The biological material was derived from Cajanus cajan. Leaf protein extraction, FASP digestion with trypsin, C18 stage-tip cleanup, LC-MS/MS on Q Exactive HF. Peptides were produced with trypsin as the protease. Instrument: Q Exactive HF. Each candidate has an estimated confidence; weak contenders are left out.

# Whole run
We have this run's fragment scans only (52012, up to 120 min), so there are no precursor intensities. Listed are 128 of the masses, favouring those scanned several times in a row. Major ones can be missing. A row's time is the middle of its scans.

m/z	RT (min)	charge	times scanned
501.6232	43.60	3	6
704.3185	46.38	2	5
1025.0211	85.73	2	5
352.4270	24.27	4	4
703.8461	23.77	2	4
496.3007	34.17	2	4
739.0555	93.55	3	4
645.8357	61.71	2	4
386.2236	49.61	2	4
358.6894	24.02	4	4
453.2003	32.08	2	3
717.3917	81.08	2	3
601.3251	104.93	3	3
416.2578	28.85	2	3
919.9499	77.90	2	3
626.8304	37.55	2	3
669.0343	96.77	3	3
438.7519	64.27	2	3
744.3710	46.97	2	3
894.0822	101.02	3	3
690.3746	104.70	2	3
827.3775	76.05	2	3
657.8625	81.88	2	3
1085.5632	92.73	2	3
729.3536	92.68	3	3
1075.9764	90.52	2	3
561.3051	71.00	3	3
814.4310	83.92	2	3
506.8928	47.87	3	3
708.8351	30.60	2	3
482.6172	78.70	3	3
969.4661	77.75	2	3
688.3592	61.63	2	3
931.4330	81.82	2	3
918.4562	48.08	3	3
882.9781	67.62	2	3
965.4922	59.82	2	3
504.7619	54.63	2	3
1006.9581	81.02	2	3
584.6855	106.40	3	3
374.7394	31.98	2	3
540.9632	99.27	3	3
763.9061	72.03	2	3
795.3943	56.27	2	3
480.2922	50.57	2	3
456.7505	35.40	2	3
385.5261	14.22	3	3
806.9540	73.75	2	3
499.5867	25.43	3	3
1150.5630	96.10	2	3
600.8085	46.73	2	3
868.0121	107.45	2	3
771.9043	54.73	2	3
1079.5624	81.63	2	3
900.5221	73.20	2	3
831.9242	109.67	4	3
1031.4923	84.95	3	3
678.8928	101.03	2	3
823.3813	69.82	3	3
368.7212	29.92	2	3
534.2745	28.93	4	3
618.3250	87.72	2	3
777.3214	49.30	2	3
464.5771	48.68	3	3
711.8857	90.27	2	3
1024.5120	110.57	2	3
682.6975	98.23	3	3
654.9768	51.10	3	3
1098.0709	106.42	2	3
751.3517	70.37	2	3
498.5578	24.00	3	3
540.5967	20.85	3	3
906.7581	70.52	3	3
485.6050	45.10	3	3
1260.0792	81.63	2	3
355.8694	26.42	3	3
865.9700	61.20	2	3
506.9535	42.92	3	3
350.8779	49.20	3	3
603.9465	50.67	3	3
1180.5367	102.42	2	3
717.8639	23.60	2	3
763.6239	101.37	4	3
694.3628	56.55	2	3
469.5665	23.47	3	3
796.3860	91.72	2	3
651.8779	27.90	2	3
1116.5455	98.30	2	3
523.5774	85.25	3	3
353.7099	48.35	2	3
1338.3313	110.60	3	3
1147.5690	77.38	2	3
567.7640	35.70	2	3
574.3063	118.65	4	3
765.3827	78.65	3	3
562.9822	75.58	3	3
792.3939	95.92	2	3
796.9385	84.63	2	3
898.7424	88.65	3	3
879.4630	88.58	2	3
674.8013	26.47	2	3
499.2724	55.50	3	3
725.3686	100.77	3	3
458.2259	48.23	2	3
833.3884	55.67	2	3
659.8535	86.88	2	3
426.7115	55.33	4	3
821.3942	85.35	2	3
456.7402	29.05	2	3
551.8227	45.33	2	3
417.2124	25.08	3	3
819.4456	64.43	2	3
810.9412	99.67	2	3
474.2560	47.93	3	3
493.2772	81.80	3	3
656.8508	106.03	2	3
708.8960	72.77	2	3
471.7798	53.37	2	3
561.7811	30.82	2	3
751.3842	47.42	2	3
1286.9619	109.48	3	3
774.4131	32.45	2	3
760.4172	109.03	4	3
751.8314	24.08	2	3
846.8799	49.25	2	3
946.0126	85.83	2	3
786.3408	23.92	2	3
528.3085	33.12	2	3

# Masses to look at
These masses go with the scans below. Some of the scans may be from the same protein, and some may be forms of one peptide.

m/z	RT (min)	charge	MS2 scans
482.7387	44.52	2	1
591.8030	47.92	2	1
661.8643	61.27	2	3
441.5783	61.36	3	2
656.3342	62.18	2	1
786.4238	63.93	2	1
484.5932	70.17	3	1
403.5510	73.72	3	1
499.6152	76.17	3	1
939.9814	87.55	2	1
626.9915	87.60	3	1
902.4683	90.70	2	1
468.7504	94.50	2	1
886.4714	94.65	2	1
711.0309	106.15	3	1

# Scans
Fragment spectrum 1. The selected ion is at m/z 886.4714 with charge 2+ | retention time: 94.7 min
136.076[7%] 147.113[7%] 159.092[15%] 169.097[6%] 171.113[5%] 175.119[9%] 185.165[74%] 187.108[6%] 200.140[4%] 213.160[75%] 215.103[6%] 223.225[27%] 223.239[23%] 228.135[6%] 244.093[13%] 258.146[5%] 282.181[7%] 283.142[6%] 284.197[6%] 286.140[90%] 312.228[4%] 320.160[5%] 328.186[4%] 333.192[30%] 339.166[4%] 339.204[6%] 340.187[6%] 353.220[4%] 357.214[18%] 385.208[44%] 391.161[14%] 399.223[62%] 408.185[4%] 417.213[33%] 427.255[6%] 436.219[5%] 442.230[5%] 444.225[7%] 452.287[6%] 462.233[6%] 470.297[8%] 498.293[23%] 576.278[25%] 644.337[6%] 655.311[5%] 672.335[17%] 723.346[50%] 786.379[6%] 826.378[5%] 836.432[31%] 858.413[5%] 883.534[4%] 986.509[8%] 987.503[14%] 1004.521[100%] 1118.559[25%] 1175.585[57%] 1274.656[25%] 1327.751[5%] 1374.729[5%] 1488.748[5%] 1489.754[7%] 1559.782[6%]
What each peak is:
147.11 y1
333.19 y2
462.23 y3
576.28 y4
723.35 y5
836.43 y6
1004.52 y8
1118.56 y9
1175.59 y10
1274.66 y11
1488.75 y13
1559.78 y14
213.16 b2
284.20 b3
399.22 b4
498.29 b5
444.23 y3-H2O
986.51 y8-H2O
185.17 a2
470.30 a5
169.10 internal PA
171.11 internal VA
187.11 internal DV-CO
215.10 internal DV
244.09 internal NE
282.18 internal PAL
283.14 internal NPA
286.14 internal VAD
385.21 internal VADV
391.16 internal FNE
672.34 internal PALFNE
159.09 imm. W
1489.75 y13 iso1
Rank 1: IVADVVGNPALFNEWK
Match confidence: 0.99
Competing matches: -
Protein: Aspartate aminotransferase (KK1_031599, A0A151RW30)

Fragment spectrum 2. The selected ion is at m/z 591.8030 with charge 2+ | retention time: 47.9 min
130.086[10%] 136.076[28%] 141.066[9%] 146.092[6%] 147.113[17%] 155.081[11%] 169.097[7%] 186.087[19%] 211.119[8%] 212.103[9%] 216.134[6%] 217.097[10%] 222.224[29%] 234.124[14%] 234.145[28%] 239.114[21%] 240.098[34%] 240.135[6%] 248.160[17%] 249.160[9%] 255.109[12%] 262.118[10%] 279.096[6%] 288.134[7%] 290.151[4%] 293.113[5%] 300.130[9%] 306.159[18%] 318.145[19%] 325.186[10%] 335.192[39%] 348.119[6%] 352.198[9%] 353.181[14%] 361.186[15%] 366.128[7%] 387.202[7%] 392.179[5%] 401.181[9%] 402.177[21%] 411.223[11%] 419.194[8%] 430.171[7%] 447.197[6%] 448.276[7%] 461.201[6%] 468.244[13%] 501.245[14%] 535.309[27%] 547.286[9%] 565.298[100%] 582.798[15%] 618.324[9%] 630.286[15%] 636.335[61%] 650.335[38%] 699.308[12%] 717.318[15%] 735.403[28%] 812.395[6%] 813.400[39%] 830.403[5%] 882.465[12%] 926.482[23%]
What each peak is:
147.11 y1
234.15 y2
335.19 y3
448.28 y4
535.31 y5
650.34 y6
813.40 y7
926.48 y8
130.09 y1-NH3
216.13 y2-H2O
239.11 b2-H2O
240.10 b2-NH3
352.20 b3-H2O
353.18 b3-NH3
630.29 b5-H2O
717.32 b6-H2O
830.40 b7-H2O
582.80 precursor-H2O^2
348.12 internal YDS-H2O
366.13 internal YDS
392.18 internal LYD
136.08 imm. Y
Rank 1: QQLYDSITSK
Match confidence: 0.99
Competing matches: -
Protein: Aspartate aminotransferase (KK1_031599, A0A151RW30)
Likely also present: GGANFVAPGYTK (2+, m/z 591.30): b3 186.09, y2 248.16, b4 300.13, y3 411.22, b5 447.20, y4 468.24, y5 565.30, y6 636.34, y7 735.40, y8 882.47

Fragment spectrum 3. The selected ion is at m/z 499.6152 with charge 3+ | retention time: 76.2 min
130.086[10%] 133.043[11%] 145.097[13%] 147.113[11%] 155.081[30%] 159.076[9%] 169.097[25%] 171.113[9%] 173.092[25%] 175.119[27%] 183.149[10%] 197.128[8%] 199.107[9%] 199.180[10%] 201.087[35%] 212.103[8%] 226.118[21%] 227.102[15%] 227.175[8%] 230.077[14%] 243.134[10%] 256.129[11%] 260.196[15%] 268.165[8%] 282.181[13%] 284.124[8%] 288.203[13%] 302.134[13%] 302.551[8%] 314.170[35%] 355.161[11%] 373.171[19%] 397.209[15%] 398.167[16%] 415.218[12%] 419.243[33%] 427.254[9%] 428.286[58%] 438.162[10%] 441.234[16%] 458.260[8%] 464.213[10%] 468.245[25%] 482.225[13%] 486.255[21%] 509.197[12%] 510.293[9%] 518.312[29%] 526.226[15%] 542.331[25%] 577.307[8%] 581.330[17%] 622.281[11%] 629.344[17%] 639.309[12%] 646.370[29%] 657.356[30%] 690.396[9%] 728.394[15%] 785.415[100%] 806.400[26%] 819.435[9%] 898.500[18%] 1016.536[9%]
What each peak is:
147.11 y1
260.20 y2
428.29 y4
542.33 y5
657.36 y6
728.39 y7
785.42 y8
898.50 y9
173.09 b2
373.17 b4
486.26 b5
130.09 y1-NH3
155.08 b2-H2O
226.12 b3-H2O
355.16 b4-H2O
468.25 b5-H2O
581.33 b6-H2O
145.10 a2
458.26 a5
169.10 internal PA
171.11 internal LG
199.18 internal LL-CO
201.09 internal AE
212.10 internal NP
227.18 internal LL
230.08 internal DN
243.13 internal EL
282.18 internal PAI
284.12 internal TAE-H2O
302.13 internal TAE
314.17 internal AEL
398.17 internal ADNP
415.22 internal TAEL
427.25 internal AELL
Rank 1: ATAELLLGADNPAIK
Match confidence: 0.99
Competing matches: -
Protein: Aspartate aminotransferase (KK1_031599, A0A151RW30)

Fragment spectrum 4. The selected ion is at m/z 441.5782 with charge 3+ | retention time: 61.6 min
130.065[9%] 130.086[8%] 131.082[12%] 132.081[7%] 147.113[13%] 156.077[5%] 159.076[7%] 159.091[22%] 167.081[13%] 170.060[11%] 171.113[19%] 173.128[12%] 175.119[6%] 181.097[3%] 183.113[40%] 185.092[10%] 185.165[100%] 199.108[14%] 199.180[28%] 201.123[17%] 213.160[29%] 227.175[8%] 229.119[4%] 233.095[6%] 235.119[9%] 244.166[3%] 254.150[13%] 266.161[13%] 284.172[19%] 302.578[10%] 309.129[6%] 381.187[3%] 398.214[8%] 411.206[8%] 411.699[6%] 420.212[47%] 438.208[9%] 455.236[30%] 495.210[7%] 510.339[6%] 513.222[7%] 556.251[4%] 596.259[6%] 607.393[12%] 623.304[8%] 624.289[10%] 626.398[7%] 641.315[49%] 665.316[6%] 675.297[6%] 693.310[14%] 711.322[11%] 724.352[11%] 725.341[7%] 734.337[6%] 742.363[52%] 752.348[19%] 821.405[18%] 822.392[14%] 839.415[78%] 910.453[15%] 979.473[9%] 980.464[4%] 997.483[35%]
What each peak is:
147.11 y1
284.17 y2
398.21 y3
455.24 y4
641.32 y5
742.36 y6
839.42 y7
420.21 y7^2
910.45 y8
997.48 y9
213.16 b2
130.09 y1-NH3
266.16 y2-H2O
381.19 y3-NH3
438.21 y4-NH3
624.29 y5-NH3
724.35 y6-H2O
725.34 y6-NH3
821.41 y7-H2O
822.39 y7-NH3
411.21 y7-H2O^2
411.70 y7-NH3^2
979.47 y9-H2O
980.46 y9-NH3
185.17 a2
131.08 internal SA-CO
159.08 internal SA
171.11 internal PT-CO
173.13 internal IS-CO
181.10 internal PT-H2O
183.11 internal IS-H2O
199.11 internal PT
199.18 internal LI-CO
201.12 internal IS
227.18 internal LI
309.13 internal GNH
495.21 internal WGNH
556.25 internal PTWGN
693.31 internal PTWGNH
159.09 imm. W
Rank 1: VLISAPTWGNHK
Match confidence: 0.99
Competing matches: -
Protein: Aspartate aminotransferase (KK1_031599, A0A151RW30)

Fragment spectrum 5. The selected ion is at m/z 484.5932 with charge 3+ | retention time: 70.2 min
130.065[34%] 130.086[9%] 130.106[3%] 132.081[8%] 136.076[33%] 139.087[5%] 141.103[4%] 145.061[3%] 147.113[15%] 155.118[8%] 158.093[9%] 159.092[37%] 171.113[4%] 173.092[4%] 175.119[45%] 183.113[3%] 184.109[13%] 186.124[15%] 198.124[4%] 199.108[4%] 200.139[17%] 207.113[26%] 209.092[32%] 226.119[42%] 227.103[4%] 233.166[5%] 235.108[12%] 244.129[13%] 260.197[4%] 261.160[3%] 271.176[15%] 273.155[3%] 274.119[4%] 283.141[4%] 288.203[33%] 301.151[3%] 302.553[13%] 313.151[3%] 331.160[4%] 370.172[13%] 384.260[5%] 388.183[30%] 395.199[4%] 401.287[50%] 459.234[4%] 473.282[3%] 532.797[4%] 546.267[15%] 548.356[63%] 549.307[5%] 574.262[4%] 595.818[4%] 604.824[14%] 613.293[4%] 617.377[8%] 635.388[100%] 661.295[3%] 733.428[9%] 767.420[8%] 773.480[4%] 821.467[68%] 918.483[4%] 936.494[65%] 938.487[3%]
What each peak is:
175.12 y1
288.20 y2
401.29 y3
548.36 y4
635.39 y5
821.47 y6
936.49 y7
532.80 y8^2
604.82 y10^2
244.13 b2
331.16 b3
388.18 b4
158.09 y1-NH3
271.18 y2-NH3
384.26 y3-NH3
617.38 y5-H2O
918.48 y7-H2O
595.82 y10-H2O^2
226.12 b2-H2O
227.10 b2-NH3
313.15 b3-H2O
370.17 b4-H2O
613.29 b6-H2O
145.06 internal SG
186.12 internal GK
207.11 internal SF-CO
233.17 internal FI-CO
235.11 internal SF
261.16 internal FI
273.16 internal KSG
274.12 internal WS
301.15 internal GKD
159.09 imm. W
Rank 1: DKSGKDWSFILR
Match confidence: 0.99
Competing matches: -
Protein: Aspartate aminotransferase (KK1_031599, A0A151RW30)

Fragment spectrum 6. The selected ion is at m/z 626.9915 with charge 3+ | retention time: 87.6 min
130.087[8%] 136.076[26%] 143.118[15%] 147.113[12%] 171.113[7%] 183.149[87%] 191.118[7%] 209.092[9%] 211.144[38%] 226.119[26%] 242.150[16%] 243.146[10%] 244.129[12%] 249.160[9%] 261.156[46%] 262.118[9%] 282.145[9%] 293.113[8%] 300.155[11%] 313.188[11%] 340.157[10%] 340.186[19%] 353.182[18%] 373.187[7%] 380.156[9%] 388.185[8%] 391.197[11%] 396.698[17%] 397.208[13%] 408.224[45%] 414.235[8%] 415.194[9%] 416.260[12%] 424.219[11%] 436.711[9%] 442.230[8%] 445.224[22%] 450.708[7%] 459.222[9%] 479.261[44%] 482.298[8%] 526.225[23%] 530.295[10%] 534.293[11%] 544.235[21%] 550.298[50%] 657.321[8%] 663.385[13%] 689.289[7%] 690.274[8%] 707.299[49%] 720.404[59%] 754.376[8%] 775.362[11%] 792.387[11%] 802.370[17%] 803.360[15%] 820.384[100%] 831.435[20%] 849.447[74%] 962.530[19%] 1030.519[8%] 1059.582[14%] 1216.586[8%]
What each peak is:
147.11 y1
261.16 y2
408.22 y3
479.26 y4
550.30 y5
663.39 y6
720.40 y7
849.45 y8
962.53 y9
1059.58 y10
530.30 y10^2
415.19 b4
544.24 b5
707.30 b6
820.38 b7
459.22 b8^2
1030.52 b9
1216.59 b11
130.09 y1-NH3
243.15 y2-H2O
244.13 y2-NH3
391.20 y3-NH3
831.44 y8-H2O
526.23 b5-H2O
689.29 b6-H2O
690.27 b6-NH3
802.37 b7-H2O
803.36 b7-NH3
450.71 b8-NH3^2
792.39 a7
143.12 internal GL-CO
171.11 internal GL
183.15 internal LP-CO
211.14 internal LP
242.15 internal GLA
262.12 internal FN
282.15 internal IEG-H2O
293.11 internal EY
300.16 internal IEG
313.19 internal GLAA
340.19 internal PIE
397.21 internal PIEG
534.29 internal KEYL
136.08 imm. Y
Rank 1: GDNKEYLPIEGLAAFNK
Match confidence: 0.99
Competing matches: -
Protein: Aspartate aminotransferase (KK1_031599, A0A151RW30)

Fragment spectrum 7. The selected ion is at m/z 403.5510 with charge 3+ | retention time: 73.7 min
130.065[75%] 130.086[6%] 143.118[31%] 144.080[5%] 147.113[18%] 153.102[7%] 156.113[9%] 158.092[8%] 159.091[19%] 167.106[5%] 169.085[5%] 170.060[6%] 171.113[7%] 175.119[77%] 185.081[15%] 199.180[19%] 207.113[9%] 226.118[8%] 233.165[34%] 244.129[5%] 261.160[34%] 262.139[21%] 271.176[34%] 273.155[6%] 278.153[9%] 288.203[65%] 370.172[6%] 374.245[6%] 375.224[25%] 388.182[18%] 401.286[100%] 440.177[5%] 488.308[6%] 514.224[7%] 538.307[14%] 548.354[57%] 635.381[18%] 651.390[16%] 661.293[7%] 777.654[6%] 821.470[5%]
Relative to scan 5, the neutral mass is about 243.13 Da lighter. The peaks in common include scan 5's y1, y2, y3, y4, y5 and y6.
What each peak is:
175.12 y1
288.20 y2
401.29 y3
548.35 y4
635.38 y5
821.47 y6
273.16 b3
388.18 b4
661.29 b6
158.09 y1-NH3
271.18 y2-NH3
370.17 b4-H2O
233.17 internal FI-CO
244.13 internal KD
261.16 internal FI
374.25 internal FIL
159.09 imm. W
Rank 1: SGKDWSFILR
Match confidence: 0.99
Competing matches: -
Protein: Aspartate aminotransferase (KK1_031599, A0A151RW30)

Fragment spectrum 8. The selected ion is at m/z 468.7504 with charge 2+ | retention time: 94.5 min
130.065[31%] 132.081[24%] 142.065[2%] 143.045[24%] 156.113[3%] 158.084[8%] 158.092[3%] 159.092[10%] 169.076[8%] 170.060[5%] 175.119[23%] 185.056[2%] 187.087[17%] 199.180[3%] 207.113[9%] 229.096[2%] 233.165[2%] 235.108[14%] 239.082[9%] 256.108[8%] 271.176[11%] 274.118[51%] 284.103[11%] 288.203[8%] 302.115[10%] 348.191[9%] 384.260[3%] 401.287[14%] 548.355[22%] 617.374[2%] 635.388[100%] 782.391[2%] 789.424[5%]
Against scan 7, this peptide measures about 272.14 Da lighter. Shared peaks include that scan's y1, y2, y3, y4 and y5.
What each peak is:
175.12 y1
288.20 y2
401.29 y3
548.36 y4
635.39 y5
302.12 b2
158.09 y1-NH3
271.18 y2-NH3
384.26 y3-NH3
617.37 y5-H2O
284.10 b2-H2O
274.12 a2
207.11 internal SF-CO
235.11 internal SF
348.19 internal SFI
159.09 imm. W
Rank 1: DWSFILR
Match confidence: 0.95
Competing matches: -
Protein: Aspartate aminotransferase (KK1_031599, A0A151RW30)

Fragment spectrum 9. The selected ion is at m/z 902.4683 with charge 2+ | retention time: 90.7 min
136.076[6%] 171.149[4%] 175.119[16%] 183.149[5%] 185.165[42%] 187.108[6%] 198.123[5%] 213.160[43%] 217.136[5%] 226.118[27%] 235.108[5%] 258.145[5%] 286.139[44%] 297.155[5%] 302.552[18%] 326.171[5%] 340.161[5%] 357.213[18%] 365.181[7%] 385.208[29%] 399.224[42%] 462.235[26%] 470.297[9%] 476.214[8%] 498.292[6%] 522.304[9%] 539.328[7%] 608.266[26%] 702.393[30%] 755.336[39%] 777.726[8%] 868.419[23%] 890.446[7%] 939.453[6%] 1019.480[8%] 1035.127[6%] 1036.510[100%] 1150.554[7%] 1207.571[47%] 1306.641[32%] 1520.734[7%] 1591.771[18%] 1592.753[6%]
Against scan 1, this peptide measures about 31.99 Da heavier. Recurring here: scan 1's b2, b4 and b5. Moved by the same mass: scan 1's y2 to 365.18, y4 to 608.27, y5 to 755.34, y6 to 868.42, y8 to 1036.51.
What each peak is:
365.18 y2
608.27 y4
755.34 y5
868.42 y6
939.45 y7
1036.51 y8
1150.55 y9
1207.57 y10
1306.64 y11
1520.73 y13
1591.77 y14
213.16 b2
399.22 b4
498.29 b5
476.21 y3-H2O
1019.48 y8-NH3
185.17 a2
470.30 a5
286.14 internal VAD
340.16 internal GNPA
385.21 internal VADV
Rank 1: IVADVVGNPALFNEW(diox)K
Match confidence: 0.90
Competing matches: -
Protein: Aspartate aminotransferase (KK1_031599, A0A151RW30)

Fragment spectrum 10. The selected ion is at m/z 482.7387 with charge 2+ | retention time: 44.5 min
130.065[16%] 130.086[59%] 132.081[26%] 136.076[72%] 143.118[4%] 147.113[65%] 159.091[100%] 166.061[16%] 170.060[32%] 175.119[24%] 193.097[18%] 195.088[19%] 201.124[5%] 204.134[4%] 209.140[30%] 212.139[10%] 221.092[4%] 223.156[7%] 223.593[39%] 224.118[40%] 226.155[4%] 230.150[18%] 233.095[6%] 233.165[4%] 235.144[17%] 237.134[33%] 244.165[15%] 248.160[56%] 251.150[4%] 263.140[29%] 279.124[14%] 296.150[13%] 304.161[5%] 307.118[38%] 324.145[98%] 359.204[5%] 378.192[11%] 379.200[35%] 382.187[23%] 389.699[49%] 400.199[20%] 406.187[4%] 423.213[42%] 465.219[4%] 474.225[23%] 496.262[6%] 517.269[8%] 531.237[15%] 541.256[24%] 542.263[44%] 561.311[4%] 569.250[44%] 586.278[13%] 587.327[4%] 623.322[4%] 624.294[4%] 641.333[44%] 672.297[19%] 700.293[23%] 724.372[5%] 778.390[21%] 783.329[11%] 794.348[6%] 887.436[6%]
What each peak is:
147.11 y1
248.16 y2
379.20 y3
542.26 y4
641.33 y5
778.39 y6
389.70 y6^2
324.15 b2
423.21 b3
586.28 b4
130.09 y1-NH3
230.15 y2-H2O
623.32 y5-H2O
296.15 a2
474.23 precursor-NH3^2
209.14 internal HV-CO
233.10 internal MT
235.14 internal VY-CO
237.13 internal HV
263.14 internal VY
400.20 internal HVY
531.24 internal HVYM
136.08 imm. Y
159.09 imm. W
Rank 1: WHVYMTK
Match confidence: 0.99
Competing matches: -
Protein: Aspartate aminotransferase (KK1_031599, A0A151RW30)

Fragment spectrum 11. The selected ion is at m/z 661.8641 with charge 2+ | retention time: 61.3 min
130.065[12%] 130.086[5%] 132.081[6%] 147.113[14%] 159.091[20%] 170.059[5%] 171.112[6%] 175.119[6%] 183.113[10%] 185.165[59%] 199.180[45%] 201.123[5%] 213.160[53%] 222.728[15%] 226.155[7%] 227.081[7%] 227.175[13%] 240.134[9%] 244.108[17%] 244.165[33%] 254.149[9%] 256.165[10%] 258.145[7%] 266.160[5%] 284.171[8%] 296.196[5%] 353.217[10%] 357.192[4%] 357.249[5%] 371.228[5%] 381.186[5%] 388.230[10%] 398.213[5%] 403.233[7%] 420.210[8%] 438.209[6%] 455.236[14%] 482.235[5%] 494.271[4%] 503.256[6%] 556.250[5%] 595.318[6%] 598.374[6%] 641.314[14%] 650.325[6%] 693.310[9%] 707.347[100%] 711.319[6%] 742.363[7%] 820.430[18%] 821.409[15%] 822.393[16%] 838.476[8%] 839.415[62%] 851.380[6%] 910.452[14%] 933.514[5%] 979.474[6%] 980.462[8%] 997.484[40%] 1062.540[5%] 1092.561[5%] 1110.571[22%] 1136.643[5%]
The same neutral mass as scan 4, in a different charge state and at about the same time. The peaks in common include that scan's y3, y4, y5, y6, y7, y7^2, y8 and y9.
What each peak is:
147.11 y1
284.17 y2
398.21 y3
455.24 y4
641.31 y5
742.36 y6
839.42 y7
420.21 y7^2
910.45 y8
997.48 y9
1110.57 y10
213.16 b2
130.09 y1-NH3
266.16 y2-H2O
381.19 y3-NH3
438.21 y4-NH3
821.41 y7-H2O
822.39 y7-NH3
979.47 y9-H2O
980.46 y9-NH3
1092.56 y10-H2O
185.17 a2
183.11 internal IS-H2O
199.18 internal LI-CO
201.12 internal IS
227.18 internal LI
244.11 internal WG
556.25 internal PTWGN
693.31 internal PTWGNH
159.09 imm. W
Rank 1: VLISAPTWGNHK
Match confidence: 0.99
Competing matches: -
Protein: Aspartate aminotransferase (KK1_031599, A0A151RW30)

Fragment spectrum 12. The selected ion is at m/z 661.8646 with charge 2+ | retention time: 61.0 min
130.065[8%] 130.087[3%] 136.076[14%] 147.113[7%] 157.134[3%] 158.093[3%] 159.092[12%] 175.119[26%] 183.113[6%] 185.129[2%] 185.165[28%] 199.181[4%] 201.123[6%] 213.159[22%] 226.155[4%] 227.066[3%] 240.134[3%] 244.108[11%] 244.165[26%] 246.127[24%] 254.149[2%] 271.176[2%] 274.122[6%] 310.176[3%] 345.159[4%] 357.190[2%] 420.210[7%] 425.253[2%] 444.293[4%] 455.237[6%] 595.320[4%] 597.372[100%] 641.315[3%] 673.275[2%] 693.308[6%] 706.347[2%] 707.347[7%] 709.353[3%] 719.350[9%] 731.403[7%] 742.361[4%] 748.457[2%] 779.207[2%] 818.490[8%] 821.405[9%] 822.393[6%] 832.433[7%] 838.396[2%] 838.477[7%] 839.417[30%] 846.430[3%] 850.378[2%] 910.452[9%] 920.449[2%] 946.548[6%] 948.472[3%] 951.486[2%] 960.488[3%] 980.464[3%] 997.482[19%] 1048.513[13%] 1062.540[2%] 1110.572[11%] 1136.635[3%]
The same precursor as scan 11 and at about the same time. Shared peaks include that scan's y4, y5, y6, y7, y7^2, y8, y9 and y10.
What each peak is:
147.11 y1
455.24 y4
641.32 y5
742.36 y6
839.42 y7
420.21 y7^2
910.45 y8
997.48 y9
1110.57 y10
213.16 b2
130.09 y1-NH3
821.41 y7-H2O
822.39 y7-NH3
980.46 y9-NH3
185.17 a2
693.31 internal PTWGNH
159.09 imm. W
Rank 1: VLISAPTWGNHK
Match confidence: 0.99
Competing matches: -
Protein: Aspartate aminotransferase (KK1_031599, A0A151RW30)

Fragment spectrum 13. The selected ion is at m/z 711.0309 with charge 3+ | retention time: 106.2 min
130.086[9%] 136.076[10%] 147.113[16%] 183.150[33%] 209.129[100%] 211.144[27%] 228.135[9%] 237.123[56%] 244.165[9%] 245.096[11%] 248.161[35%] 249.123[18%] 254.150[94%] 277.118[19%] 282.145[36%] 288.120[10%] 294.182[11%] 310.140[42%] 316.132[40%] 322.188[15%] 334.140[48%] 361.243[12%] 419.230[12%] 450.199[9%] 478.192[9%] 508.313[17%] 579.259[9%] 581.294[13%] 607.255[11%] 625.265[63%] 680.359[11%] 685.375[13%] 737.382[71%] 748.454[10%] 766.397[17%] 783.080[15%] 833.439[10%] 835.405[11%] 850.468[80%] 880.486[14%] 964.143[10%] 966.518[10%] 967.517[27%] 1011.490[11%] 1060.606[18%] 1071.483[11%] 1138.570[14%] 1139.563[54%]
What each peak is:
147.11 y1
294.18 y2
581.29 y5
680.36 y6
737.38 y7
850.47 y8
1060.61 y10
685.38 y13^2
277.12 b2
334.14 b3
1071.48 b10
130.09 y1-NH3
282.15 y5-H2O^2
833.44 y8-NH3
316.13 b3-H2O
249.12 a2
288.12 internal SEA
310.14 internal PPD
625.27 internal PM(ox)APPD
Rank 1: FEGIPM(ox)APPDPILGVSEAFK
Match confidence: 0.98
Competing matches: -
Protein: Aspartate aminotransferase (KK1_031599, A0A151RW30)

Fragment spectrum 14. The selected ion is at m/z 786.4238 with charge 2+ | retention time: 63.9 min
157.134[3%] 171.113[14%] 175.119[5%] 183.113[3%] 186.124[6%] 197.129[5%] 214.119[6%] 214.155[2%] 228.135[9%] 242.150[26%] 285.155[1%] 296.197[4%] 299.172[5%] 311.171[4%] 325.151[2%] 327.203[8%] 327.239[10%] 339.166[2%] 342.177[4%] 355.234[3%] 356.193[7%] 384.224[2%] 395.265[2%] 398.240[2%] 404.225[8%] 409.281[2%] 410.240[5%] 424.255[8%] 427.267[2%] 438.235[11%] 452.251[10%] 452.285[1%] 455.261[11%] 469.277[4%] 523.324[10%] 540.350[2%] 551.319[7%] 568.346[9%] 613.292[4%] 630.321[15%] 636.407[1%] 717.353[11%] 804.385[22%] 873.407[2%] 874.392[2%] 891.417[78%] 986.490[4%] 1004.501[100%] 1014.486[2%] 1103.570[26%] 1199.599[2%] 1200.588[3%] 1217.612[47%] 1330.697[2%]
What each peak is:
175.12 y1
404.23 y4
630.32 y6
717.35 y7
804.39 y8
891.42 y9
1004.50 y10
1103.57 y11
1217.61 y12
1330.70 y13
171.11 b2
242.15 b3
355.23 b4
469.28 b5
568.35 b6
613.29 y6-NH3
873.41 y9-H2O
874.39 y9-NH3
986.49 y10-H2O
1199.60 y12-H2O
1200.59 y12-NH3
452.25 b5-NH3
551.32 b6-NH3
214.16 a3
327.24 a4
540.35 a6
186.12 internal NV-CO
214.12 internal NV
228.14 internal IN
299.17 internal AIN
327.20 internal INV
356.19 internal GAIN
398.24 internal AINV
Rank 1: IGAINVISSSPESAAR
Match confidence: 0.99
Competing matches: -
Protein: Aspartate aminotransferase (KK1_031599, A0A151RW30)

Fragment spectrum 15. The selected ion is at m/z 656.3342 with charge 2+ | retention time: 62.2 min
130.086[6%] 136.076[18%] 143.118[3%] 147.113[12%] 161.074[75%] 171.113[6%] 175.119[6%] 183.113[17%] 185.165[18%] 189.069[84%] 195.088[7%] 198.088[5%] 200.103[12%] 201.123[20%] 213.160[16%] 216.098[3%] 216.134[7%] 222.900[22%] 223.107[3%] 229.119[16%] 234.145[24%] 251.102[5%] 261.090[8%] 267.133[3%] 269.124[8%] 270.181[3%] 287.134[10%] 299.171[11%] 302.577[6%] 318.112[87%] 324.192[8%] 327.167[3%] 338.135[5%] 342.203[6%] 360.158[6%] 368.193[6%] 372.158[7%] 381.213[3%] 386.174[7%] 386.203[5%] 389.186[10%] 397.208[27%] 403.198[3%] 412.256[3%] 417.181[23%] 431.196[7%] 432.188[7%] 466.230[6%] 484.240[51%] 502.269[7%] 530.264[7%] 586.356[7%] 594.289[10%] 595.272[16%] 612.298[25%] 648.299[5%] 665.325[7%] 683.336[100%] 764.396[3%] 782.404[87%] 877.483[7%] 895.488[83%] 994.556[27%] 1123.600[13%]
What each peak is:
147.11 y1
234.15 y2
397.21 y3
484.24 y4
612.30 y5
683.34 y6
782.40 y7
895.49 y8
994.56 y9
1123.60 y10
189.07 b2
318.11 b3
417.18 b4
530.26 b5
130.09 y1-NH3
216.13 y2-H2O
466.23 y4-H2O
594.29 y5-H2O
595.27 y5-NH3
665.33 y6-H2O
764.40 y7-H2O
877.48 y8-H2O
161.07 a2
389.19 a4
502.27 a5
143.12 internal VA-CO
171.11 internal VA
185.17 internal VL-CO
198.09 internal QS-H2O
200.10 internal AQ
201.12 internal EV-CO
213.16 internal VL
216.10 internal QS
223.11 internal SY-CO
229.12 internal EV
251.10 internal SY
261.09 internal ME
269.12 internal AQS-H2O
287.13 internal AQS
299.17 internal VAQ
324.19 internal EVL-H2O
338.14 internal SYS
342.20 internal EVL
360.16 internal MEV
386.20 internal VAQS
412.26 internal LVAQ
136.08 imm. Y
Rank 1: GMEVLVAQSYSK
Match confidence: 0.99
Competing matches: -
Protein: Aspartate aminotransferase (KK1_031599, A0A151RW30)

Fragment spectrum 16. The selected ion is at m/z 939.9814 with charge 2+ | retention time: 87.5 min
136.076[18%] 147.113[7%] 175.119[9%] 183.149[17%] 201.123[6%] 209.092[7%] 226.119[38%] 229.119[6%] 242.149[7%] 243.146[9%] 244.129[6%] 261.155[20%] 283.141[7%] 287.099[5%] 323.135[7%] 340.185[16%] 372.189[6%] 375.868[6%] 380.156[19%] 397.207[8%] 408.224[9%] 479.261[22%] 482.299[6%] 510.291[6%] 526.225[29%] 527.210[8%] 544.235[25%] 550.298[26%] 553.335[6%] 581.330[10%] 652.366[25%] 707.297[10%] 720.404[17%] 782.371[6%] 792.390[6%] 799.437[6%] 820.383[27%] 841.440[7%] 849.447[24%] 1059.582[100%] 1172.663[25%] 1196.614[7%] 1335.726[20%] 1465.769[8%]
Same neutral mass as scan 6, at another charge and at about the same time. Shared peaks include that scan's y1, y2, y3, y4, y5, y7, y8 and y10.
What each peak is:
147.11 y1
261.16 y2
408.22 y3
479.26 y4
550.30 y5
720.40 y7
849.45 y8
1059.58 y10
1172.66 y11
1335.73 y12
287.10 b3
544.24 b5
707.30 b6
820.38 b7
243.15 y2-H2O
244.13 y2-NH3
526.23 b5-H2O
527.21 b5-NH3
792.39 a7
242.15 internal GLA
340.19 internal PIE
372.19 internal NKE
397.21 internal PIEG
510.29 internal PIEGL
581.33 internal PIEGLA
136.08 imm. Y
Rank 1: GDNKEYLPIEGLAAFNK
Match confidence: 0.99
Competing matches: -
Protein: Aspartate aminotransferase (KK1_031599, A0A151RW30)

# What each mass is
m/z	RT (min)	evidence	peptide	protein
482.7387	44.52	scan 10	WHVYMTK	Aspartate aminotransferase (A0A151RW30)
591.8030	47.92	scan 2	QQLYDSITSK	Aspartate aminotransferase (A0A151RW30)
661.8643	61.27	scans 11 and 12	VLISAPTWGNHK	Aspartate aminotransferase (A0A151RW30)
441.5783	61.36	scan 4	VLISAPTWGNHK	Aspartate aminotransferase (A0A151RW30)
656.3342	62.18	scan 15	GMEVLVAQSYSK	Aspartate aminotransferase (A0A151RW30)
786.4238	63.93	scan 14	IGAINVISSSPESAAR	Aspartate aminotransferase (A0A151RW30)
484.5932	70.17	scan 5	DKSGKDWSFILR	Aspartate aminotransferase (A0A151RW30)
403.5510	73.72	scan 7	SGKDWSFILR	Aspartate aminotransferase (A0A151RW30)
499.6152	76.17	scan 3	ATAELLLGADNPAIK	Aspartate aminotransferase (A0A151RW30)
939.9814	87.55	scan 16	GDNKEYLPIEGLAAFNK	Aspartate aminotransferase (A0A151RW30)
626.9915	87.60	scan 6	GDNKEYLPIEGLAAFNK	Aspartate aminotransferase (A0A151RW30)
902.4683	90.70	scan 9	IVADVVGNPALFNEW(diox)K	Aspartate aminotransferase (A0A151RW30)
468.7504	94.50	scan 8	DWSFILR	Aspartate aminotransferase (A0A151RW30)
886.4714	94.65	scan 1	IVADVVGNPALFNEWK	Aspartate aminotransferase (A0A151RW30)
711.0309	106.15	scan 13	FEGIPM(ox)APPDPILGVSEAFK	Aspartate aminotransferase (A0A151RW30)

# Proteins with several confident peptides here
- Scans 1, 2, 3, 4, 5, 6, 7, 8, 9, 10, 11, 12, 13, 14, 15 and 16: 12 peptides of Aspartate aminotransferase (KK1_031599, A0A151RW30). These scans cover residues 23-42, 81-112, 144-155, 257-268, 277-292, 315-330, 345-366 and 388-394 of its 423 residues.